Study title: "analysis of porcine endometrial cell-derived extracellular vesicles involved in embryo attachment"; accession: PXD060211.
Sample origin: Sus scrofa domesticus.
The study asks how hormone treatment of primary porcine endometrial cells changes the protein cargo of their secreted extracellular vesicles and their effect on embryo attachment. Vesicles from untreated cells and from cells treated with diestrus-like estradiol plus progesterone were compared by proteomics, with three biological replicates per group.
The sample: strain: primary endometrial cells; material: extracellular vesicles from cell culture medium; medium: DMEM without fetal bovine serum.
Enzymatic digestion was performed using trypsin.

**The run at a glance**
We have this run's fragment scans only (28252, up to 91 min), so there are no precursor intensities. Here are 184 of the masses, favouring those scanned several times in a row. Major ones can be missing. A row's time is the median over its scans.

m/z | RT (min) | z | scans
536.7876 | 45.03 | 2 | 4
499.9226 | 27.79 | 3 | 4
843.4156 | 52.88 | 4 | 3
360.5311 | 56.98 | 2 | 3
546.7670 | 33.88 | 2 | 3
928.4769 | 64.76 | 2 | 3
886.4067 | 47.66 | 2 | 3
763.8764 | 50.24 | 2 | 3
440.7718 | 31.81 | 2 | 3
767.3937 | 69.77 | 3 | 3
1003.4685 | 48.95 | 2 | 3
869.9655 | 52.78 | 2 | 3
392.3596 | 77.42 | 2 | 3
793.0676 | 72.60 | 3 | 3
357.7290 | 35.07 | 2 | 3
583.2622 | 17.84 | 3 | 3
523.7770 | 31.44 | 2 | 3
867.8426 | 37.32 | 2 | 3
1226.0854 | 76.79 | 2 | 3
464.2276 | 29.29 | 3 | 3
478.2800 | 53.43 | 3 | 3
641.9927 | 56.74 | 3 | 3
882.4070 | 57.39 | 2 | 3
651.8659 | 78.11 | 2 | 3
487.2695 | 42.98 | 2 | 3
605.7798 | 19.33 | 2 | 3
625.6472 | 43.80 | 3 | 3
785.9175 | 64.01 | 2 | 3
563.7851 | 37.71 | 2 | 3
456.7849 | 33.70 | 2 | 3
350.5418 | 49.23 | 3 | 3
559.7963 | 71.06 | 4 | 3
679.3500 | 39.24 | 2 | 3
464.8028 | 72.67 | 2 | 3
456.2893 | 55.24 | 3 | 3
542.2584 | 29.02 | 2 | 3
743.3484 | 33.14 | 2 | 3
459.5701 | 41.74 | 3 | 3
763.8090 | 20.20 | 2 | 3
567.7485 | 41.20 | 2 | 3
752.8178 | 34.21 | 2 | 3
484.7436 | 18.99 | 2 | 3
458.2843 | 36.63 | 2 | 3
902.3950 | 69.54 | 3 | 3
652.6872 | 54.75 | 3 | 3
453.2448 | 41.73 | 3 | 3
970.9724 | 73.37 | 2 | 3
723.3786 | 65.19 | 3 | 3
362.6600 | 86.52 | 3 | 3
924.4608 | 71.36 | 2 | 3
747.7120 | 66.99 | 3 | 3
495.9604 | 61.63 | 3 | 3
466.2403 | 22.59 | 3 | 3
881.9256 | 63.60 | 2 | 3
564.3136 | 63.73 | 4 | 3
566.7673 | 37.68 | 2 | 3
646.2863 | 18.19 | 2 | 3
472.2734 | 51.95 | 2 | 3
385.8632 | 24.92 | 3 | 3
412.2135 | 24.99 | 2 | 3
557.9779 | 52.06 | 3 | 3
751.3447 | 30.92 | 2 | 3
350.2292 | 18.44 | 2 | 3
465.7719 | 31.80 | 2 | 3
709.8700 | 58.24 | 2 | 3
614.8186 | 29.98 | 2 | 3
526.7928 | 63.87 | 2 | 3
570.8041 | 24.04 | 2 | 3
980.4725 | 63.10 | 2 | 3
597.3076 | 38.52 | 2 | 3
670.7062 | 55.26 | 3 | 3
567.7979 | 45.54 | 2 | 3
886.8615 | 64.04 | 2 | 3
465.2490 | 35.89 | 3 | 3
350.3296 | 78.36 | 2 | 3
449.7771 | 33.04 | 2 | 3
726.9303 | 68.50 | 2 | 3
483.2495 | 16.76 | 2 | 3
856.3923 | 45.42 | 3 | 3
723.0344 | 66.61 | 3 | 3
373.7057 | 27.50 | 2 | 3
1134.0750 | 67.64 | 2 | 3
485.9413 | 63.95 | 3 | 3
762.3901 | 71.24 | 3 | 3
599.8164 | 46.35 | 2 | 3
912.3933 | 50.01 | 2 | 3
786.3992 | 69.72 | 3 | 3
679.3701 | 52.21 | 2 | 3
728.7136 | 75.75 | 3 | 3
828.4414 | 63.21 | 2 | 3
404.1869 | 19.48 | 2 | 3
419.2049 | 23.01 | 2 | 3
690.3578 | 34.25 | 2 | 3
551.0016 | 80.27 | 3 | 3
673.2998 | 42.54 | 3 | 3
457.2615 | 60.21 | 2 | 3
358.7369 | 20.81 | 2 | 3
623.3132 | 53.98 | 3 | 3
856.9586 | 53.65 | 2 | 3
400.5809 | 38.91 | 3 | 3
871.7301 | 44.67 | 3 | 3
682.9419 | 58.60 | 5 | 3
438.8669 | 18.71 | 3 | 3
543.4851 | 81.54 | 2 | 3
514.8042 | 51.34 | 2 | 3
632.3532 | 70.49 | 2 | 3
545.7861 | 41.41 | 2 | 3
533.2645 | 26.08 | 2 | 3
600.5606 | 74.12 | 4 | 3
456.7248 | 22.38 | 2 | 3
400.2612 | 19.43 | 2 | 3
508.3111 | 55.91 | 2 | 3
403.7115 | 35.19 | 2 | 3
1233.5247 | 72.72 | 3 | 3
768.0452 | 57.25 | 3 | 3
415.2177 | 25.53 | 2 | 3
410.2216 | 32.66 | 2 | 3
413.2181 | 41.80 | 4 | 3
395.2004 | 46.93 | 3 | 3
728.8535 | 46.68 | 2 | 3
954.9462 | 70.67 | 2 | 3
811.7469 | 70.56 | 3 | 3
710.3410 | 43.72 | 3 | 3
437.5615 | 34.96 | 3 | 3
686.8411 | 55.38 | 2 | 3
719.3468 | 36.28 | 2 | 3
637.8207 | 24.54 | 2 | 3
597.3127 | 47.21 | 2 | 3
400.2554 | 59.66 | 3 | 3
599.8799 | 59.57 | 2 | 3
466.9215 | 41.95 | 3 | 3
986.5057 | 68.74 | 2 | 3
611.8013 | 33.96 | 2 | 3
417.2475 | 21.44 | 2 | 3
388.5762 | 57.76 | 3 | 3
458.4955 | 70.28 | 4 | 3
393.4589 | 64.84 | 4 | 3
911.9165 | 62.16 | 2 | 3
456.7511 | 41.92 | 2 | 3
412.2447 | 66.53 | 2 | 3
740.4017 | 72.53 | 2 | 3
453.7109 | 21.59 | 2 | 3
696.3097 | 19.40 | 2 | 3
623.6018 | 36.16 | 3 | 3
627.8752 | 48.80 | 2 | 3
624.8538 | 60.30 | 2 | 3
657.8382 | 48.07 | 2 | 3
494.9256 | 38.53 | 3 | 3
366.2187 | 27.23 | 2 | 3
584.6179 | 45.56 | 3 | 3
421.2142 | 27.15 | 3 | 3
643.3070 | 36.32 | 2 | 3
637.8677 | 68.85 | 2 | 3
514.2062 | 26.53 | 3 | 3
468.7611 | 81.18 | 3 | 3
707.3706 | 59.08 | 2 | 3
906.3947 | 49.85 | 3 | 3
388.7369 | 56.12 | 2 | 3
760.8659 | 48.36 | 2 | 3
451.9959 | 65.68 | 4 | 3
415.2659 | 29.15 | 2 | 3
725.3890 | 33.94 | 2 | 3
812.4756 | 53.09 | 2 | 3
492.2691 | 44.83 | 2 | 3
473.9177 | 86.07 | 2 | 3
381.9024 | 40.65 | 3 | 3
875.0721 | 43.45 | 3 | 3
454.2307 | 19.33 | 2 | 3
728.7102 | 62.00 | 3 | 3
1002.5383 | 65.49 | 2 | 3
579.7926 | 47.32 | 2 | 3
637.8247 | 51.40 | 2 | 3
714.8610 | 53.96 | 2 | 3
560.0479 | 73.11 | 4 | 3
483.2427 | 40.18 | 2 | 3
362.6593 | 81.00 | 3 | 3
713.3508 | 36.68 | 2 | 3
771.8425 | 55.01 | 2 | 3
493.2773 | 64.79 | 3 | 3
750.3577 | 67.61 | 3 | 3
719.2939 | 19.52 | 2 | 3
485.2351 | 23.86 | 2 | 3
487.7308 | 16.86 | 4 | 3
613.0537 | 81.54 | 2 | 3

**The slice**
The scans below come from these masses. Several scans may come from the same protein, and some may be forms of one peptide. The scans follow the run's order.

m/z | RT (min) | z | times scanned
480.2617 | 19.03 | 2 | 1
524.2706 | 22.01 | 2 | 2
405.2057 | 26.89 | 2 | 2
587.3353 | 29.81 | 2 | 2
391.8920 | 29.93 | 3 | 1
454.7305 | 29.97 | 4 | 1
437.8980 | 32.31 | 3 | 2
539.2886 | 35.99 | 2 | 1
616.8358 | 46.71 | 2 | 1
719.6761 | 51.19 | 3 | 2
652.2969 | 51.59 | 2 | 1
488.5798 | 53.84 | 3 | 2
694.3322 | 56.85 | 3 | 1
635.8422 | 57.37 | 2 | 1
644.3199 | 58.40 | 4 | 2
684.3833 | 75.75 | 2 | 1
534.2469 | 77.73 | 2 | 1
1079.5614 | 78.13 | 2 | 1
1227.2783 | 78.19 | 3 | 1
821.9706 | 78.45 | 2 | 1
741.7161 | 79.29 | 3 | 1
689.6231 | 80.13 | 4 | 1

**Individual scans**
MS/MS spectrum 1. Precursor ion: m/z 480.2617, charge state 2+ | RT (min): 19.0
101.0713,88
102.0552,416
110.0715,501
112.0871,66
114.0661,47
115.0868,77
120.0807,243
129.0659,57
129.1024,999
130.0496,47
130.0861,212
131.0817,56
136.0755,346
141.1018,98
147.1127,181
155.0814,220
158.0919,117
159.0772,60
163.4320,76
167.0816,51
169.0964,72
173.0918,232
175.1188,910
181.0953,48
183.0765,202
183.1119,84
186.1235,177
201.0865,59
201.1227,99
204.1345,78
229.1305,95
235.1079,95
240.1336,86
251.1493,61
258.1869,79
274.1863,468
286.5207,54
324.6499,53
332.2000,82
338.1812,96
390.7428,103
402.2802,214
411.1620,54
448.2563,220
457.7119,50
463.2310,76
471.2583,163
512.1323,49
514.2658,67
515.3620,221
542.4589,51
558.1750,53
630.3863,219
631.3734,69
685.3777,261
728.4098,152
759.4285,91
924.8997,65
Peptide call: EAEDLKVR [confident]
Ion assignments:
  175.1188 y(1)
  274.1863 y(2)
  102.0552 a(1)
  173.0918 a(2)
  515.3620 y(4)
  630.3863 y(5)
  402.2802 y(3)
  183.0765 b(2)-H2O
  471.2583 parent-H2O^2
  158.0919 y(1)-NH3
  759.4285 y(6)
  258.1869 y(4)^2
  112.0871 immonium R-NH3
  201.0865 b(2)

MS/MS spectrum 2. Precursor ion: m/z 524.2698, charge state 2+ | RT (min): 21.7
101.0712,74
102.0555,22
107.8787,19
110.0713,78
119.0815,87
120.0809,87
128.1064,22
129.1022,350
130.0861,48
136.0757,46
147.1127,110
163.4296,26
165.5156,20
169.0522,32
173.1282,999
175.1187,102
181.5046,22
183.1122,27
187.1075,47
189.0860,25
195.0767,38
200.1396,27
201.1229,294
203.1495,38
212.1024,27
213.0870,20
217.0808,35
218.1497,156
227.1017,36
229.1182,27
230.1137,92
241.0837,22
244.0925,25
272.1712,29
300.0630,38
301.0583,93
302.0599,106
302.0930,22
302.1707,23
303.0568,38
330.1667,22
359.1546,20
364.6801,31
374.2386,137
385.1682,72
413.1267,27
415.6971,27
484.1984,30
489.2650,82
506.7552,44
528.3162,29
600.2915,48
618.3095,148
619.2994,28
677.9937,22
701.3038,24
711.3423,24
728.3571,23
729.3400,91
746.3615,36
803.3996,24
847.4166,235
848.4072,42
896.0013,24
Peptide call: SLTQEDGVAK [confident]
Ion assignments:
  173.1282 a(2)
  129.1022 y(1)-H2O
  201.1229 b(2)
  847.4166 y(8)
  218.1497 y(2)
  618.3095 y(6)
  374.2386 y(4)
  147.1127 y(1)
  230.1137 internal TQ
  729.3400 y(7)-NH3
  489.2650 y(5)
  101.0712 immonium Q
  130.0861 y(1)-NH3
  746.3615 y(7)
  364.6801 y(7)-H2O^2
  183.1122 b(2)-H2O
  415.6971 y(8)-NH3^2
  212.1024 internal TQ-H2O
  200.1396 y(2)-H2O
  302.1707 b(3)
  728.3571 y(7)-H2O
  102.0555 immonium E
  359.1546 internal TQE

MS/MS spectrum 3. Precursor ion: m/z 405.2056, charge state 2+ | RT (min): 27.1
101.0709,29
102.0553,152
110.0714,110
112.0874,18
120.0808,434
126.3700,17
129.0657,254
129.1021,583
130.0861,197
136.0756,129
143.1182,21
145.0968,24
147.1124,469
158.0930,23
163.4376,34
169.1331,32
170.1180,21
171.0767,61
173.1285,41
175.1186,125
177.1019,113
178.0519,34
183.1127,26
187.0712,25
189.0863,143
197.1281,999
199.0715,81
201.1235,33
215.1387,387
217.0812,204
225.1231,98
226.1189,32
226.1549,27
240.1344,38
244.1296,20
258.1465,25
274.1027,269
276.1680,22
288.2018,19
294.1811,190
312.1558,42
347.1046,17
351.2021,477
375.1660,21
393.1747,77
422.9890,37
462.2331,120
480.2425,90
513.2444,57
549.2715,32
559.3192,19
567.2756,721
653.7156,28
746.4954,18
Peptide call: EISEGFK [confident]
Ion assignments:
  567.2756 y(5)
  129.1021 y(1)-H2O
  351.2021 y(3)
  147.1124 y(1)
  120.0808 immonium F
  215.1387 a(2)
  274.1027 internal SEG
  217.0812 internal SE
  130.0861 y(1)-NH3
  294.1811 y(2)
  102.0553 a(1)
  189.0863 internal SE-CO
  462.2331 y(4)-H2O
  225.1231 b(2)-H2O
  480.2425 y(4)
  199.0715 internal SE-H2O
  312.1558 b(3)-H2O
  173.1285 internal IS-CO
  201.1235 internal IS
  183.1127 internal IS-H2O
  187.0712 internal EG
  276.1680 y(2)-H2O

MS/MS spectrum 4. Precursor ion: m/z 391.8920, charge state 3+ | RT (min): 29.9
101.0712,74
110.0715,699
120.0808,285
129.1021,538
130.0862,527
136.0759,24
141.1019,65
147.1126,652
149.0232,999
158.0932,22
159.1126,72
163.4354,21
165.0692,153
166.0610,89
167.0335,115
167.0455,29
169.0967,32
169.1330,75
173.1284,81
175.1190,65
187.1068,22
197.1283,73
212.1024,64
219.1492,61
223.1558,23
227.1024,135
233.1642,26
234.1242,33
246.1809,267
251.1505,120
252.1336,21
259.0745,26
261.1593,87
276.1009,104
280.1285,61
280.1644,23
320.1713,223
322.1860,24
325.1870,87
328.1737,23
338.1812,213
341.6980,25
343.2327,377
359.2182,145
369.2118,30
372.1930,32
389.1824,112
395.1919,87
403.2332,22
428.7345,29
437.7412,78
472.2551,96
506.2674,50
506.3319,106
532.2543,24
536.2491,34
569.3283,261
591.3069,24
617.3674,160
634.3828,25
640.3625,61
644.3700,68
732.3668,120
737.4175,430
Peptide call: VSIHPAPEPVK [confident]
Ion assignments:
  110.0715 immonium H
  147.1126 y(1)
  129.1021 y(1)-H2O
  130.0862 y(1)-NH3
  737.4175 y(7)
  343.2327 y(3)
  246.1809 y(2)
  569.3283 y(5)
  320.1713 internal SIH-H2O
  338.1812 internal SIH
  227.1024 internal PE
  251.1505 internal IH
  395.1919 internal PAPE
  437.7412 y(8)^2
  169.1330 internal PV-CO
  197.1283 internal PV
  159.1126 a(2)
  640.3625 y(6)
  169.0967 b(2)-H2O
  369.2118 y(7)^2
  428.7345 y(8)-H2O^2
  223.1558 internal IH-CO
  187.1068 b(2)

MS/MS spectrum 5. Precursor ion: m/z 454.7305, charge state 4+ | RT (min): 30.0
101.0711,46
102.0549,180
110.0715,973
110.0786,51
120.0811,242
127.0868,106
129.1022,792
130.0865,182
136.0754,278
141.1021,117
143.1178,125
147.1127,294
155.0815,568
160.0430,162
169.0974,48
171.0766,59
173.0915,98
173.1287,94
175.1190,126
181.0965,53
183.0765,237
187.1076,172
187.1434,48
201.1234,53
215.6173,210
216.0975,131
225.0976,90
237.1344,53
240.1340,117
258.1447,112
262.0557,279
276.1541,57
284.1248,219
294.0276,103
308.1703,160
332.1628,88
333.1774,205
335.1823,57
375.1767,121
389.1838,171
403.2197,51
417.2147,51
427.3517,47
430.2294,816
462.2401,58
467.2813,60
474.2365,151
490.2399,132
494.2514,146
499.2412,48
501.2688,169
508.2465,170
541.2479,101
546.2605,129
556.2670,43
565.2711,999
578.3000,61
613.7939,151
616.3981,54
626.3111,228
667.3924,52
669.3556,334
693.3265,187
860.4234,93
Peptide call: EAGLHVTTSHNPAAPGEK [probable]
Ion assignments:
  565.2711 b(11)-H2O^2
  110.0715 immonium H
  430.2294 y(4)
  129.1022 y(1)-H2O
  155.0815 internal PG
  669.3556 y(7)
  147.1127 y(1)
  183.0765 b(2)-H2O
  284.1248 internal PGE
  215.6173 y(4)^2
  333.1774 y(3)
  130.0865 y(1)-NH3
  102.0549 a(1)
  508.2465 b(5)
  501.2688 y(5)
  308.1703 internal GLH
  613.7939 b(12)-H2O^2
  490.2399 b(5)-H2O
  546.2605 y(11)-NH3^2
  240.1340 internal PAA
  141.1021 internal PA-CO
  258.1447 y(2)-H2O
  127.0868 internal PG-CO
  173.0915 a(2)
  173.1287 internal VT-CO
  225.0976 internal SH
  276.1541 y(2)
  335.1823 y(7)^2
  201.1234 internal VT
  237.1344 internal HV
  169.0974 internal PA

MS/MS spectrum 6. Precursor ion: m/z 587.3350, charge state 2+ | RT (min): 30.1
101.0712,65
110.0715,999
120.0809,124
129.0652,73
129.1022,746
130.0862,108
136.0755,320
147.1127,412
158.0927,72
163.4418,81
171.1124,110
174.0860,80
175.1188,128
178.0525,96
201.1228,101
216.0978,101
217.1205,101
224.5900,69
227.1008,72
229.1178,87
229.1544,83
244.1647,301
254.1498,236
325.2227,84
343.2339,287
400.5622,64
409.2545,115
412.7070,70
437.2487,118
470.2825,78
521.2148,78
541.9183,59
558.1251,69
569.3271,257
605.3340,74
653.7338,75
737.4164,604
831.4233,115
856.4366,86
The same neutral mass as scan 4, in a different charge state and at about the same time. Recurring here: scan 4's y(1), y(3), y(5) and y(7).
Peptide call: VSIHPAPEPVK [probable]
Ion assignments:
  110.0715 immonium H
  129.1022 y(1)-H2O
  737.4164 y(7)
  147.1127 y(1)
  343.2339 y(3)
  569.3271 y(5)
  437.2487 b(4)
  831.4233 b(8)
  409.2545 a(4)
  130.0862 y(1)-NH3
  201.1228 internal SI
  325.2227 y(3)-H2O
  229.1544 y(2)-NH3
  605.3340 b(6)
  227.1008 internal PE

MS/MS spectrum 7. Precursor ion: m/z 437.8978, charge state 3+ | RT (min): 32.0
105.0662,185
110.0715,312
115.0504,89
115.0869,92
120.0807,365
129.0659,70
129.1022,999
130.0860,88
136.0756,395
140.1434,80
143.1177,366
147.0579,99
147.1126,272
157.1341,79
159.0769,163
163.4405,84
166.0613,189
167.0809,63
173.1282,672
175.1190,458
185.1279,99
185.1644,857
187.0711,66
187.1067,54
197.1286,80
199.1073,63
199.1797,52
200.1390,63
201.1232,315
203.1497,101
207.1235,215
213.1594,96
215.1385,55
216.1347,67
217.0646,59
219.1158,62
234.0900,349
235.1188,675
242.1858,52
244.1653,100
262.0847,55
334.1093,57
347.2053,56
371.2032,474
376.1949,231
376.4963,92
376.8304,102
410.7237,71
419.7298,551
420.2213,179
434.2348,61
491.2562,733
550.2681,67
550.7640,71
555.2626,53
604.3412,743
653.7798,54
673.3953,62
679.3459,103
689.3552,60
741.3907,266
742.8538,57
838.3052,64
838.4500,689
Peptide call: VISC[+71.0371]PHLGASTR [probable]
Ion assignments:
  185.1644 a(2)
  604.3412 y(6)
  491.2562 y(5)
  838.4500 y(8)
  419.7298 y(8)^2
  371.2032 y(7)^2
  175.1190 y(1)
  110.0715 immonium H
  213.1594 b(2)
  410.7237 y(8)-H2O^2
  550.2681 y(10)^2
  434.2348 y(4)

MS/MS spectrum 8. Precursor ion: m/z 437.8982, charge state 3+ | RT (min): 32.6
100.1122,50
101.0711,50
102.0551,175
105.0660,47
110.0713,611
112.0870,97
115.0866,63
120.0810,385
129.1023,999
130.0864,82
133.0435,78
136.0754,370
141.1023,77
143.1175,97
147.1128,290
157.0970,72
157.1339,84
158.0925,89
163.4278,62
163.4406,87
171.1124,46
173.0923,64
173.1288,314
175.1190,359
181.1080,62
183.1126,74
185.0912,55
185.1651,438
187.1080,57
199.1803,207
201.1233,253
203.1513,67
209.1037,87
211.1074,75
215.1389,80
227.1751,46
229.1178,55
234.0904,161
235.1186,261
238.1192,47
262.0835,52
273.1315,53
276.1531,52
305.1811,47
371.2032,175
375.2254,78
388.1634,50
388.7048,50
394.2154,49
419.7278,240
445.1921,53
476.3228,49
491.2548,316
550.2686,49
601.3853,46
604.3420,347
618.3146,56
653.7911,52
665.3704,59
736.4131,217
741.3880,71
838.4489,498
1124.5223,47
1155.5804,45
The same precursor as scan 7. Recurring here: that scan's y(1), y(5), y(6), y(7)^2, y(8), y(8)^2 and y(10)^2.
Peptide call: VISC[+71.0371]PHLGASTR [probable]
Ion assignments:
  110.0713 immonium H
  838.4489 y(8)
  185.1651 a(2)
  175.1190 y(1)
  604.3420 y(6)
  491.2548 y(5)
  419.7278 y(8)^2
  371.2032 y(7)^2
  112.0870 immonium R-NH3
  158.0925 y(1)-NH3
  741.3880 y(7)
  550.2686 y(10)^2

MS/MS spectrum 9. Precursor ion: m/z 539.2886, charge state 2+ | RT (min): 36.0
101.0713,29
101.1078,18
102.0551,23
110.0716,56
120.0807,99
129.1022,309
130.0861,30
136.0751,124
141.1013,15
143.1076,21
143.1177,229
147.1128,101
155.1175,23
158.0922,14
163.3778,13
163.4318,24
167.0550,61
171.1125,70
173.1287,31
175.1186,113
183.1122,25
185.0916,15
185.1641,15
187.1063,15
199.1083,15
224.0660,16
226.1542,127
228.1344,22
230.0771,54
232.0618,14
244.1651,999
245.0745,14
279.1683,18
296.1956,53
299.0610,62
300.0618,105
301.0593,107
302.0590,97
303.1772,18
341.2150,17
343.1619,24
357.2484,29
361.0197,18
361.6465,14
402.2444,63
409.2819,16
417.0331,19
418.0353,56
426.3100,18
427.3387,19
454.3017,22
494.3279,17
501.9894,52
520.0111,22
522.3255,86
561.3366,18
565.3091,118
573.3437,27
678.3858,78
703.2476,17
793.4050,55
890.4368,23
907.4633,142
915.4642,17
Peptide call: AVNDLYVQR [confident]
Ion assignments:
  143.1177 a(2)
  907.4633 y(7)
  136.0751 immonium Y
  565.3091 y(4)
  175.1186 y(1)
  678.3858 y(5)
  171.1125 b(2)
  402.2444 y(3)
  101.0713 immonium Q
  343.1619 internal NDL
  890.4368 y(7)-NH3
  303.1772 y(2)
  158.0922 y(1)-NH3

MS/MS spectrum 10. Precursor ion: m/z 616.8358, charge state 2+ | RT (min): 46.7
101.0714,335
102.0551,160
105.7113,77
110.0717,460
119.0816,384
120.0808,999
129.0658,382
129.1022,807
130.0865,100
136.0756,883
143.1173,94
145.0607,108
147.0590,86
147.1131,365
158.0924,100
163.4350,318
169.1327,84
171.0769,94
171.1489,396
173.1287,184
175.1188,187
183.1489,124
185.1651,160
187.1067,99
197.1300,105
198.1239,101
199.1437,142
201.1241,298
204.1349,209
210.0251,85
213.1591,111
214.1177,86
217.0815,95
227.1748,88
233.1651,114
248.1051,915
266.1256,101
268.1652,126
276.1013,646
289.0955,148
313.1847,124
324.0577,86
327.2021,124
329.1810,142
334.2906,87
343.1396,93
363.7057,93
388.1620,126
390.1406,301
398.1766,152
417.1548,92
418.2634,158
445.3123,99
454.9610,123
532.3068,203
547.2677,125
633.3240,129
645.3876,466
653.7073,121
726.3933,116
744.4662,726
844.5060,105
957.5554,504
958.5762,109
Peptide call: TC[+71.0371]NVVINTLGK [probable]
Ion assignments:
  248.1051 a(2)
  129.1022 y(1)-H2O
  744.4662 y(7)
  276.1013 b(2)
  957.5554 y(9)
  645.3876 y(6)
  147.1131 y(1)
  390.1406 b(3)
  204.1349 y(2)
  532.3068 y(5)
  418.2634 y(4)
  329.1810 internal INT
  388.1620 internal C[+71.0371]NV
  313.1847 internal NVV
  327.2021 internal VIN
  130.0865 y(1)-NH3
  187.1067 y(2)-NH3

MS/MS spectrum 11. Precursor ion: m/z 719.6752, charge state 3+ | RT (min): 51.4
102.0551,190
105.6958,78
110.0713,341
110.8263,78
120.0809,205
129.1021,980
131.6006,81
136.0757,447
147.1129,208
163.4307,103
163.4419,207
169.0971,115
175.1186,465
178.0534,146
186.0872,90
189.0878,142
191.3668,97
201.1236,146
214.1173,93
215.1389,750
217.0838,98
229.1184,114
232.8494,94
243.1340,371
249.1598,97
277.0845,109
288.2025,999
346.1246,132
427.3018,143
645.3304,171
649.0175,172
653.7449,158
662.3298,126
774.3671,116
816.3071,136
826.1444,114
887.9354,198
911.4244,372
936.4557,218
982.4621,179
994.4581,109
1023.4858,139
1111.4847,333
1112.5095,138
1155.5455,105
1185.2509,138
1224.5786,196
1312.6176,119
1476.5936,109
Peptide call: LESEEM[Oxidation]VVLEAHEGQGDIR [confident]
Ion assignments:
  288.2025 y(2)
  215.1389 a(2)
  175.1186 y(1)
  911.4244 y(8)
  243.1340 b(2)
  110.0713 immonium H
  1111.4847 y(10)
  1224.5786 y(11)
  102.0551 immonium E
  982.4621 y(9)
  645.3304 y(6)
  346.1246 internal ESE
  662.3298 y(12)^2
  774.3671 y(7)

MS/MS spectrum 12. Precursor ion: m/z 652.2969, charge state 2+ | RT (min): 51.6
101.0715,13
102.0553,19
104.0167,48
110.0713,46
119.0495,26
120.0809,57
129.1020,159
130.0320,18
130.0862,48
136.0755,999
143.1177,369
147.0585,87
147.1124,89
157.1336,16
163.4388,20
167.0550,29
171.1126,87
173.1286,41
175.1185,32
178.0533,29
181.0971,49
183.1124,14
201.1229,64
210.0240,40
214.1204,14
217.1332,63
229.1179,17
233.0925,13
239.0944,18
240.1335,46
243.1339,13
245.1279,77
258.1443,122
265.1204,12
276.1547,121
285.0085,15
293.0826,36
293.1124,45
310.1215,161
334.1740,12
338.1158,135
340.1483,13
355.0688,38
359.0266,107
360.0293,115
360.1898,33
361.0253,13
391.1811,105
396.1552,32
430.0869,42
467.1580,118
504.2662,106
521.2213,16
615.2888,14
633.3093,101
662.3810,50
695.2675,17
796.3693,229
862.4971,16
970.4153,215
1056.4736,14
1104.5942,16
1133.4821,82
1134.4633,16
Peptide call: GLYC[+71.0371]YELDEK [probable]
Ion assignments:
  136.0755 immonium Y
  143.1177 a(2)
  796.3693 y(6)
  970.4153 y(7)
  310.1215 internal YC[+71.0371]-CO
  129.1020 y(1)-H2O
  338.1158 internal YC[+71.0371]
  258.1443 y(2)-H2O
  276.1547 y(2)
  467.1580 internal C[+71.0371]YE
  504.2662 y(4)
  391.1811 y(3)
  633.3093 y(5)
  147.1124 y(1)
  171.1126 b(2)
  1133.4821 y(8)
  201.1229 internal LD-CO
  130.0862 y(1)-NH3
  293.1124 internal YE
  102.0553 immonium E
  229.1179 internal LD
  521.2213 internal YELD
  243.1339 internal EL
  334.1740 b(3)

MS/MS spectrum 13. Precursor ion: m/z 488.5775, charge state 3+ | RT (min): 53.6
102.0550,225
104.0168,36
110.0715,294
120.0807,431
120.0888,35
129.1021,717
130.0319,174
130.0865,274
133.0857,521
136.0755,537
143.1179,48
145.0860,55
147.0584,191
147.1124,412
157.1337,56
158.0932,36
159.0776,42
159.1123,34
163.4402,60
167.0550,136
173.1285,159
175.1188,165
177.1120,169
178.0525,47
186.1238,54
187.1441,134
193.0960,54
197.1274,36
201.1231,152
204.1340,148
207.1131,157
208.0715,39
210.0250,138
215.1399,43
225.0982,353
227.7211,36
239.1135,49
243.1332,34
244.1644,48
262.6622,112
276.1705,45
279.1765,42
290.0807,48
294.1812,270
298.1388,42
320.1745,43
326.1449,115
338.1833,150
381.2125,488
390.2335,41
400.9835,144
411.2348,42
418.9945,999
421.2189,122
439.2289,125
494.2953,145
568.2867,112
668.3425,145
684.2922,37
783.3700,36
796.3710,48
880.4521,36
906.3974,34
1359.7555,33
Peptide call: ISHTLEDC[+71.0371]ISFK [probable]
Ion assignments:
  129.1021 y(1)-H2O
  381.2125 y(3)
  120.0807 immonium F
  147.1124 y(1)
  110.0715 immonium H
  130.0865 y(1)-NH3
  294.1812 y(2)
  102.0550 immonium E
  173.1285 a(2)
  201.1231 b(2)
  338.1833 b(3)
  668.3425 y(5)
  494.2953 y(4)
  439.2289 b(4)
  421.2189 b(4)-H2O
  326.1449 internal SHT
  276.1705 y(2)-H2O
  320.1745 b(3)-H2O
  411.2348 a(4)
  783.3700 y(6)

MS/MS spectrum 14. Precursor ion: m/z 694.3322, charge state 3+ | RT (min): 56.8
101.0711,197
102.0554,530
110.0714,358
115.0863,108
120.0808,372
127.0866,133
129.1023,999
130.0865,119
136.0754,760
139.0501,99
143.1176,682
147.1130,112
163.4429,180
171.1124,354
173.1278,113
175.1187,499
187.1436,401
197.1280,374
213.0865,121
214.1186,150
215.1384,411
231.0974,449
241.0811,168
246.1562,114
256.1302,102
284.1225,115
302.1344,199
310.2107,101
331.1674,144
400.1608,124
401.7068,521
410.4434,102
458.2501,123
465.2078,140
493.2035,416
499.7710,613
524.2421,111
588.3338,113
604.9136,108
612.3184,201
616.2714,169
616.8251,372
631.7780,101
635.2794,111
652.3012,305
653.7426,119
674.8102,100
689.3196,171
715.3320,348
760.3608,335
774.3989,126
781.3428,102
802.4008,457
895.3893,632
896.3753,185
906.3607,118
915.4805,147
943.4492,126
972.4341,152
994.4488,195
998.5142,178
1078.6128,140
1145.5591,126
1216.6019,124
Peptide call: C[+71.0371]PQLVESSGLVNEQYEGR at M+2 [probable]
Ion assignments:
  136.0754 immonium Y
  895.3893 y(7)
  102.0554 immonium E
  175.1187 y(1)
  652.3012 y(5)
  612.3184 b(5)
  101.0711 immonium Q
  994.4488 y(8)
  972.4341 b(9)
  400.1608 b(3)
  635.2794 y(5)-NH3
  524.2421 y(4)
  781.3428 y(6)

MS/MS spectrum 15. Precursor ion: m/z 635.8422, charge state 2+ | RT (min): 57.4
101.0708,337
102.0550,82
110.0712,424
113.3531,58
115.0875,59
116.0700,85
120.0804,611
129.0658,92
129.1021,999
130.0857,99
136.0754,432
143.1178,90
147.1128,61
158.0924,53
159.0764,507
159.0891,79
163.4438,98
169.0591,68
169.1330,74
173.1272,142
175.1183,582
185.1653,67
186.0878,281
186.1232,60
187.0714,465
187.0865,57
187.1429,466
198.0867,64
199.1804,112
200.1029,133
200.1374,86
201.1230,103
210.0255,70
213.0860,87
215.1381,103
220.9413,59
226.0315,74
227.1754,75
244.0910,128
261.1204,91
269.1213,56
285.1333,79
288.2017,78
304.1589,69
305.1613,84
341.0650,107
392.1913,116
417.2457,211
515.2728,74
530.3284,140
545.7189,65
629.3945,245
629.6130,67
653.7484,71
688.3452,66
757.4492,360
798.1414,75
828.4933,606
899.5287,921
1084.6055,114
Peptide call: DAGQAAQVLLER [confident]
Ion assignments:
  899.5287 y(8)
  828.4933 y(7)
  175.1183 y(1)
  159.0764 a(2)
  187.0714 b(2)
  757.4492 y(6)
  101.0708 immonium Q
  629.3945 y(5)
  417.2457 y(3)
  530.3284 y(4)
  244.0910 b(3)
  1084.6055 y(10)
  102.0550 immonium E
  304.1589 y(2)
  169.0591 b(2)-H2O
  158.0924 y(1)-NH3

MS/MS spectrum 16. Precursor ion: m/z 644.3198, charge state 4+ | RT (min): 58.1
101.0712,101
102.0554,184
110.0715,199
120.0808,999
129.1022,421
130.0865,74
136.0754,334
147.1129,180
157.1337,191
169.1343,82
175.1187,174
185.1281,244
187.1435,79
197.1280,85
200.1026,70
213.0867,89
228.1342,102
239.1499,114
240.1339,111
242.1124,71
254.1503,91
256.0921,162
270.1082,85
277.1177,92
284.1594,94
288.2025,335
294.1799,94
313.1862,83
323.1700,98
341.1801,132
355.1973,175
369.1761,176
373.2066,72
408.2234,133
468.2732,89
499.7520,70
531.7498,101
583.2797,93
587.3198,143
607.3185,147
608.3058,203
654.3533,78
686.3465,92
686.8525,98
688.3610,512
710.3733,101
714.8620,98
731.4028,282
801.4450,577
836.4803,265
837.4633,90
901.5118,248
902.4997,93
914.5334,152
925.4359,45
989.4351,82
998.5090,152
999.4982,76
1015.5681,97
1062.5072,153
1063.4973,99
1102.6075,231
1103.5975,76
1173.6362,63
Peptide call: QKPDGVFEENGPVIHQEM[Oxidation]IGGFK at M+2 [likely]; alternatively QKPDGVFEEN[Deamidated]GPVIHQEM[Oxidation]IGGFK at M+1 [unlikely]
Ion assignments for the first candidate:
  120.0808 b(2)-H2O^2
  129.1022 y(1)-H2O
  608.3058 b(6)-NH3
  110.0715 immonium H
  102.0554 immonium E
  147.1129 y(1)
  369.1761 internal PDGV
  1062.5072 y(9)
  607.3185 b(6)-H2O
  408.2234 y(4)
  341.1801 internal KPD
  239.1499 b(2)-H2O
  240.1339 b(2)-NH3
  228.1342 internal IGG
  101.0712 a(1)
  531.7498 y(9)^2
  686.8525 y(12)^2 iso1
  714.8620 y(13)^2
  294.1799 y(2)
  686.3465 y(12)^2
  254.1503 internal GPV
  270.1082 internal PDG
  654.3533 y(12)-CH4SO^2
  130.0865 y(1)-NH3
  499.7520 y(9)-CH4SO^2
  925.4359 y(8)

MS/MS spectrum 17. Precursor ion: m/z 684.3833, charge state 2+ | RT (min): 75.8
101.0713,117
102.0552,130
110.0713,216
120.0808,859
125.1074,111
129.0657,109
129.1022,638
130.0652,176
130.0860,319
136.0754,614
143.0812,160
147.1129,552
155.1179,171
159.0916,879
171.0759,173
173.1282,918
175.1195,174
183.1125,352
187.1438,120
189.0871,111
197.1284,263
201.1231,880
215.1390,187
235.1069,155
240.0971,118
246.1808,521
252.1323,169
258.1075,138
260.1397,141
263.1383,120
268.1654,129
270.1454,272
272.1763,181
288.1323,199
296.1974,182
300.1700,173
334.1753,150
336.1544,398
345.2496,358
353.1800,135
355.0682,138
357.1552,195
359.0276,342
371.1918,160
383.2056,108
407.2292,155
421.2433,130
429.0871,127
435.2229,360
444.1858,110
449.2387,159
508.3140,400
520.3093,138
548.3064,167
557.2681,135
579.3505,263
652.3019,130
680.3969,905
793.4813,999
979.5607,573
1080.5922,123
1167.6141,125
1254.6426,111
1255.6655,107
Peptide call: LSSTWLTAYVVK [confident]
Ion assignments:
  793.4813 y(7)
  173.1282 a(2)
  680.3969 y(6)
  201.1231 b(2)
  159.0916 immonium W
  129.1022 y(1)-H2O
  136.0754 immonium Y
  979.5607 y(8)
  147.1129 y(1)
  246.1808 y(2)
  508.3140 y(4)
  336.1544 internal TAY
  435.2229 internal TAYV
  345.2496 y(3)
  183.1125 b(2)-H2O
  130.0860 y(1)-NH3
  270.1454 b(3)-H2O
  197.1284 internal LT-H2O
  579.3505 y(5)
  288.1323 internal TW
  215.1390 internal LT
  272.1763 internal WL-CO
  300.1700 internal WL
  171.0759 internal ST-H2O
  371.1918 b(4)-H2O
  449.2387 internal LTAY
  235.1069 internal AY
  334.1753 internal AYV
  260.1397 internal TW-CO
  557.2681 b(5)-H2O
  263.1383 internal YV
  187.1438 internal LT-CO
  189.0871 internal ST

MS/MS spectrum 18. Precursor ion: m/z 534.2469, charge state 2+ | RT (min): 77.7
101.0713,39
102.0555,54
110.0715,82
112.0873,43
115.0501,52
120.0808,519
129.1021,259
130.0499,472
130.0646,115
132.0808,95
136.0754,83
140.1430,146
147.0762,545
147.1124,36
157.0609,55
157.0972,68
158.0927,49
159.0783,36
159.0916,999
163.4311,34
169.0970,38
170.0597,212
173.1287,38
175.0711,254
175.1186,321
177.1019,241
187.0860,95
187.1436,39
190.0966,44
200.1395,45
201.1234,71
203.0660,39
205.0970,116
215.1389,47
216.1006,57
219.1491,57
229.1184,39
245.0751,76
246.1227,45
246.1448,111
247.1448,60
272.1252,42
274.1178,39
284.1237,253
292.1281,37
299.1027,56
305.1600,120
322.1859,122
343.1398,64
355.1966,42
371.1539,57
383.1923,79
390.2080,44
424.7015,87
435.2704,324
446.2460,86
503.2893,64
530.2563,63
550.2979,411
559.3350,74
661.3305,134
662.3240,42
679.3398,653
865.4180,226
Peptide call: DSWEDIFR [probable]
Ion assignments:
  159.0916 immonium W
  679.3398 y(5)
  120.0808 immonium F
  550.2979 y(4)
  435.2704 y(3)
  175.1186 y(1)
  175.0711 a(2)
  865.4180 y(6)
  661.3305 y(5)-H2O
  322.1859 y(2)
  305.1600 y(2)-NH3
  424.7015 y(6)-NH3^2
  245.0751 internal ED
  201.1234 internal DI-CO
  102.0555 immonium E
  158.0927 y(1)-NH3
  246.1227 internal SW-CO
  112.0873 immonium R-NH3
  203.0660 b(2)
  274.1178 internal SW
  229.1184 internal DI

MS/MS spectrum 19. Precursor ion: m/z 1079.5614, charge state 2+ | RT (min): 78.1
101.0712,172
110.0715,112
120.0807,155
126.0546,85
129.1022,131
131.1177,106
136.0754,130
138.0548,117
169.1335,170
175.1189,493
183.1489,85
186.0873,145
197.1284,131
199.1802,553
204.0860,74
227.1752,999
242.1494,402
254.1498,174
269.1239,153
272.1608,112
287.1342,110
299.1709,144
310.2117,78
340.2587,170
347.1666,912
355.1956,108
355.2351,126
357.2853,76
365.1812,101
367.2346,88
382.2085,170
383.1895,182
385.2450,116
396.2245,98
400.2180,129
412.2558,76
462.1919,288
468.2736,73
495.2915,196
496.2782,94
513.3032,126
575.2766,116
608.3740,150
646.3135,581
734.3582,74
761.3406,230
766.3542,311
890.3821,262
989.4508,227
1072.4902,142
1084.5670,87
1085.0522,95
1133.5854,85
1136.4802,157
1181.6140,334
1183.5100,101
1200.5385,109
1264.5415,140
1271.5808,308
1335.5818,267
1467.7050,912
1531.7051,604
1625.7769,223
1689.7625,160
Peptide call: ILLQGTPVAQM[Oxidation]VEDAIDGDR at M+1 [probable]
Ion assignments:
  227.1752 b(2)
  347.1666 y(3)
  1467.7050 y(14)-CH4SO
  1531.7051 y(14)
  646.3135 y(6)
  199.1802 a(2)
  175.1189 y(1)
  242.1494 internal LQ
  766.3542 y(14)^2
  1271.5808 y(12)-CH4SO
  462.1919 y(4)
  1335.5818 y(12)
  890.3821 y(8)
  761.3406 y(7)
  989.4508 y(9)
  1625.7769 y(16)-CH4SO
  101.0712 immonium Q
  169.1335 internal PV-CO
  340.2587 b(3)
  1689.7625 y(16)
  1136.4802 y(10)
  269.1239 internal QGT-H2O
  608.3740 b(6)-H2O
  186.0873 internal QG
  299.1709 internal LQG
  1072.4902 y(10)-CH4SO
  1264.5415 y(11)
  197.1284 internal PV
  400.2180 internal LQGT
  355.2351 internal LLQ
  575.2766 y(5)
  287.1342 internal QGT
  1200.5385 y(11)-CH4SO
  355.1956 internal GTPV
  396.2245 internal PVAQ
  412.2558 internal LLQG
  734.3582 y(14)-CH4SO^2

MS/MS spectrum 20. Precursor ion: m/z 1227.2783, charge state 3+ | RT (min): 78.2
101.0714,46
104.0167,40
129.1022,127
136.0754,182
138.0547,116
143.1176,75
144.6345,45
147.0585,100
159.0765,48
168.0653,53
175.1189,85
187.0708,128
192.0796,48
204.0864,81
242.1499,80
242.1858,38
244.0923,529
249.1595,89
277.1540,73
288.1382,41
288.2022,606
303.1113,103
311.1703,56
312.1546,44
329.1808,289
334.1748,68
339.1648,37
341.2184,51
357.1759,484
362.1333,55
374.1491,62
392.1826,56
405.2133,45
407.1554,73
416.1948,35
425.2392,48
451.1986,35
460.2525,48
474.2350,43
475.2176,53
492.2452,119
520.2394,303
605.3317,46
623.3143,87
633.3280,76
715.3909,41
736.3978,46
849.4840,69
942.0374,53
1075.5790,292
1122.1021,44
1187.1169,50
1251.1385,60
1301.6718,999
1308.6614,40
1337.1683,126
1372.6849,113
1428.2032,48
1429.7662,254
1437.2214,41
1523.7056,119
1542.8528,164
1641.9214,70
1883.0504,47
Peptide call: DAGIYIC[+71.0371]QAGDEESSADLQVLKPEPELIYGDLR at M+1 [probable]
Ion assignments:
  1301.6718 y(11)
  288.2022 y(2)
  244.0923 b(3)
  357.1759 b(4)
  520.2394 b(5)
  1075.5790 y(9)
  329.1808 a(4)
  1429.7662 y(12)
  136.0754 immonium Y
  1542.8528 y(13)
  187.0708 b(2)
  1337.1683 y(24)^2
  492.2452 a(5)
  1372.6849 y(25)^2
  303.1113 internal C[+71.0371]Q
  249.1595 internal IY-CO
  623.3143 y(5)
  175.1189 y(1)
  242.1499 internal LQ
  633.3280 b(6)
  277.1540 internal IY
  1641.9214 y(14)
  849.4840 y(7)
  334.1748 internal GIY
  374.1491 internal C[+71.0371]QA
  1251.1385 y(22)^2
  942.0374 y(16)^2
  341.2184 internal LQV
  460.2525 y(4)
  425.2392 y(7)^2
  1428.2032 y(26)-NH3^2
  159.0765 a(2)
  1883.0504 y(16)
  736.3978 y(6)
  605.3317 a(6)
  101.0714 immonium Q
  405.2133 internal AGIY
  1122.1021 y(20)^2
  715.3909 y(12)^2
  288.1382 internal IC[+71.0371]
  1308.6614 y(23)^2
  242.1858 internal LK
  339.1648 b(4)-H2O
  451.1986 internal YIC[+71.0371]
  416.1948 internal IC[+71.0371]Q

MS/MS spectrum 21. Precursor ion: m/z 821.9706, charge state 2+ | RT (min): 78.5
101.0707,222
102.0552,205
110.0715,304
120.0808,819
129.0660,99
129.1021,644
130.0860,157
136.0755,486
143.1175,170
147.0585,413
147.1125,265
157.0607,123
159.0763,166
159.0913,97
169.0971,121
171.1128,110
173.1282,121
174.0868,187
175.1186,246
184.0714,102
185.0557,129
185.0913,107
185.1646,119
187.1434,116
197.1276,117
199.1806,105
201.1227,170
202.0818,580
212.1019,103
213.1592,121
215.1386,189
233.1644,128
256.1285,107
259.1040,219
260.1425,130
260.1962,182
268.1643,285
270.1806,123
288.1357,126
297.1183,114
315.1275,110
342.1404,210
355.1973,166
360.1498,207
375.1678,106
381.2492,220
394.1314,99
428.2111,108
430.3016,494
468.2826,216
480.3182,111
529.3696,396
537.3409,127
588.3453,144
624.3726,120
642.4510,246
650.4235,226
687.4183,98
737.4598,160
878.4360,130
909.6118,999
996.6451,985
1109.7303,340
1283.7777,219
Peptide call: NSGTC[+71.0371]LSPAVIVGLLK [probable]
Ion assignments:
  909.6118 y(9)
  996.6451 y(10)
  129.1021 y(1)-H2O
  202.0818 b(2)
  430.3016 y(4)
  529.3696 y(5)
  1109.7303 y(11)
  268.1643 internal PAV
  147.1125 y(1)
  642.4510 y(6)
  381.2492 internal PAVI
  1283.7777 y(12)
  259.1040 b(3)
  342.1404 b(4)-H2O
  360.1498 b(4)
  174.0868 a(2)
  260.1962 y(2)
  201.1227 internal LS
  143.1175 internal AV-CO
  159.0763 internal GT
  355.1973 internal SPAV
  130.0860 y(1)-NH3
  260.1425 internal C[+71.0371]L-CO
  185.0557 b(2)-NH3
  537.3409 internal PAVIVG
  288.1357 internal C[+71.0371]L
  270.1806 internal IVG
  169.0971 internal PA
  213.1592 internal VI
  173.1282 internal LS-CO
  185.1646 internal VI-CO
  480.3182 internal PAVIV
  171.1128 internal AV
  256.1285 internal SPA
  185.0913 internal SP
  375.1678 internal C[+71.0371]LS
  184.0714 b(2)-H2O

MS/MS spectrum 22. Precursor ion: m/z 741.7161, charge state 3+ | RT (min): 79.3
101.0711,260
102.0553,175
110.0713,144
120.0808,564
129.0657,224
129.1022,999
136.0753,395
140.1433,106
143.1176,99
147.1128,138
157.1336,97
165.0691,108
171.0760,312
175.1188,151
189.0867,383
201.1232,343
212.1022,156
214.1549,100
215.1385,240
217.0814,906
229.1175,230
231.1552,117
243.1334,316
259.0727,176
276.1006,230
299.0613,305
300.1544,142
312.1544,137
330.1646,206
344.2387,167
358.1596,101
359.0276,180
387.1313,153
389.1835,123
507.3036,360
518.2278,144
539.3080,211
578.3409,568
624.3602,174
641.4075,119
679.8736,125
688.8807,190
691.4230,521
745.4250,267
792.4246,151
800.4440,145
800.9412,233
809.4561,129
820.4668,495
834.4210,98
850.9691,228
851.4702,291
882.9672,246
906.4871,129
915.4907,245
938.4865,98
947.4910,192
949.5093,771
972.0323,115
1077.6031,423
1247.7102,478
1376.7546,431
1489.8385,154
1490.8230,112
Peptide call: no confident match

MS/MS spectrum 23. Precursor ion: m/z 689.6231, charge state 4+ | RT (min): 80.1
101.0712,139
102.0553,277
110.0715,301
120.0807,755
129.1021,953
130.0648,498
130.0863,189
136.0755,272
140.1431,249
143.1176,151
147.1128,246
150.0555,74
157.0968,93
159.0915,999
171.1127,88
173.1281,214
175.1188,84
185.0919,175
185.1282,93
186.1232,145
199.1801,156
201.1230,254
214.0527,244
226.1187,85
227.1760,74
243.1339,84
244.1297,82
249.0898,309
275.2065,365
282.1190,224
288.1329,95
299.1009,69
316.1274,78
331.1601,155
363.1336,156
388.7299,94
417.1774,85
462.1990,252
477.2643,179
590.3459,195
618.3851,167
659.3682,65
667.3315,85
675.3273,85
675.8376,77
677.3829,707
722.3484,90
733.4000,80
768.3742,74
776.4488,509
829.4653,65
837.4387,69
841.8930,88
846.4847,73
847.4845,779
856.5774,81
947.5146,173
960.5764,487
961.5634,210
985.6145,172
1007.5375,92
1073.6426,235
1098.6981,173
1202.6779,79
Peptide call: TM[Oxidation]NVFLKDSITTWEILAVSLSDKK [confident]
Ion assignments:
  159.0915 immonium W
  129.1021 y(1)-H2O
  847.4845 y(8)
  120.0807 immonium F
  677.3829 y(6)
  776.4488 y(7)
  960.5764 y(9)
  275.2065 y(2)
  249.0898 b(2)
  102.0553 immonium E
  201.1230 internal SI
  462.1990 b(4)
  147.1128 y(1)
  1073.6426 y(10)
  173.1281 internal SI-CO
  590.3459 y(5)
  130.0863 y(1)-NH3
  477.2643 y(4)
  185.0919 b(2)-CH4SO
  363.1336 b(3)
  199.1801 internal IL-CO
  331.1601 internal KDS
  143.1176 internal AV-CO
  288.1329 internal TW
  388.7299 y(7)^2
  185.1282 internal LA
  722.3484 b(6)
  841.8930 b(14)^2
  171.1127 internal AV
  417.1774 internal TWE
  243.1339 internal EI
  244.1297 internal KD
  1202.6779 y(11)
  316.1274 internal WE
  675.8376 b(12)-NH3^2
  768.3742 b(13)-H2O^2
  227.1760 internal IL
  659.3682 y(6)-H2O
  829.4653 y(8)-H2O

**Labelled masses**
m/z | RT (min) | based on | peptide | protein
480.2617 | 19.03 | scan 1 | EAEDLKVR | C3
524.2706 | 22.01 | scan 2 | SLTQEDGVAK | C3
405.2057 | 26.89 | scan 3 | EISEGFK | VTN
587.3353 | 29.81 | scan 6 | VSIHPAPEPVK | C3
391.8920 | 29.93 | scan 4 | VSIHPAPEPVK | C3
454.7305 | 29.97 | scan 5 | EAGLHVTTSHNPAAPGEK | a variant or close relative of PHGDH
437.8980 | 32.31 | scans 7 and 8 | VISC[+71.0371]PHLGASTR | PHGDH
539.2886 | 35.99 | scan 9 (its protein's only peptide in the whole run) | AVNDLYVQR | SERPIND1 (rests on one peptide)
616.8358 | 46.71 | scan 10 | TC[+71.0371]NVVINTLGK | Polymeric immunoglobulin receptor (Q9N2H7)
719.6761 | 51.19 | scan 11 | LESEEM[Oxidation]VVLEAHEGQGDIR | C3
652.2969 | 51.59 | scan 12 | GLYC[+71.0371]YELDEK | VTN
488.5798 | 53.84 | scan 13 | ISHTLEDC[+71.0371]ISFK | C3
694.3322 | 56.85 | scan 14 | C[+71.0371]PQLVESSGLVNEQYEGR at M+2 | Polymeric immunoglobulin receptor (Q9N2H7)
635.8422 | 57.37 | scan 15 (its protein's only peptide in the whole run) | DAGQAAQVLLER | RBKS (rests on one peptide)
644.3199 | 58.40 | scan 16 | QKPDGVFEENGPVIHQEM[Oxidation]IGGFK at M+2 (uncertain) | C3
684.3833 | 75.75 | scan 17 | LSSTWLTAYVVK | a variant or close relative of C3
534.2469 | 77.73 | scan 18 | DSWEDIFR | VTN
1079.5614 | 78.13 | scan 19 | ILLQGTPVAQM[Oxidation]VEDAIDGDR at M+1 | C3
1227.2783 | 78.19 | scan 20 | DAGIYIC[+71.0371]QAGDEESSADLQVLKPEPELIYGDLR at M+1 | Polymeric immunoglobulin receptor (Q9N2H7)
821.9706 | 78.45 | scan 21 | NSGTC[+71.0371]LSPAVIVGLLK | PHGDH
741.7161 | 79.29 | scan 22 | unassigned | -
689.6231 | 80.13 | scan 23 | TM[Oxidation]NVFLKDSITTWEILAVSLSDKK | C3

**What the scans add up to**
- Scans 1, 2, 4, 6, 11, 13, 16, 17, 19 and 23: 9 peptides of Complement C3 (C3, P01025) or of its close relatives.
- Scans 3, 12 and 18: 3 peptides of Vitronectin (VTN, P48819). These scans cover residues 154-163, 219-225 and 288-295 of its 459 residues.
- Scans 5, 7, 8 and 21: 3 peptides of D-3-phosphoglycerate dehydrogenase (PHGDH, A5GFY8) or of its close relatives.
- Scans 10, 14 and 20: 3 peptides of Polymeric immunoglobulin receptor (Q9N2H7). These scans cover residues 214-246, 274-284 and 390-407 of its 758 residues.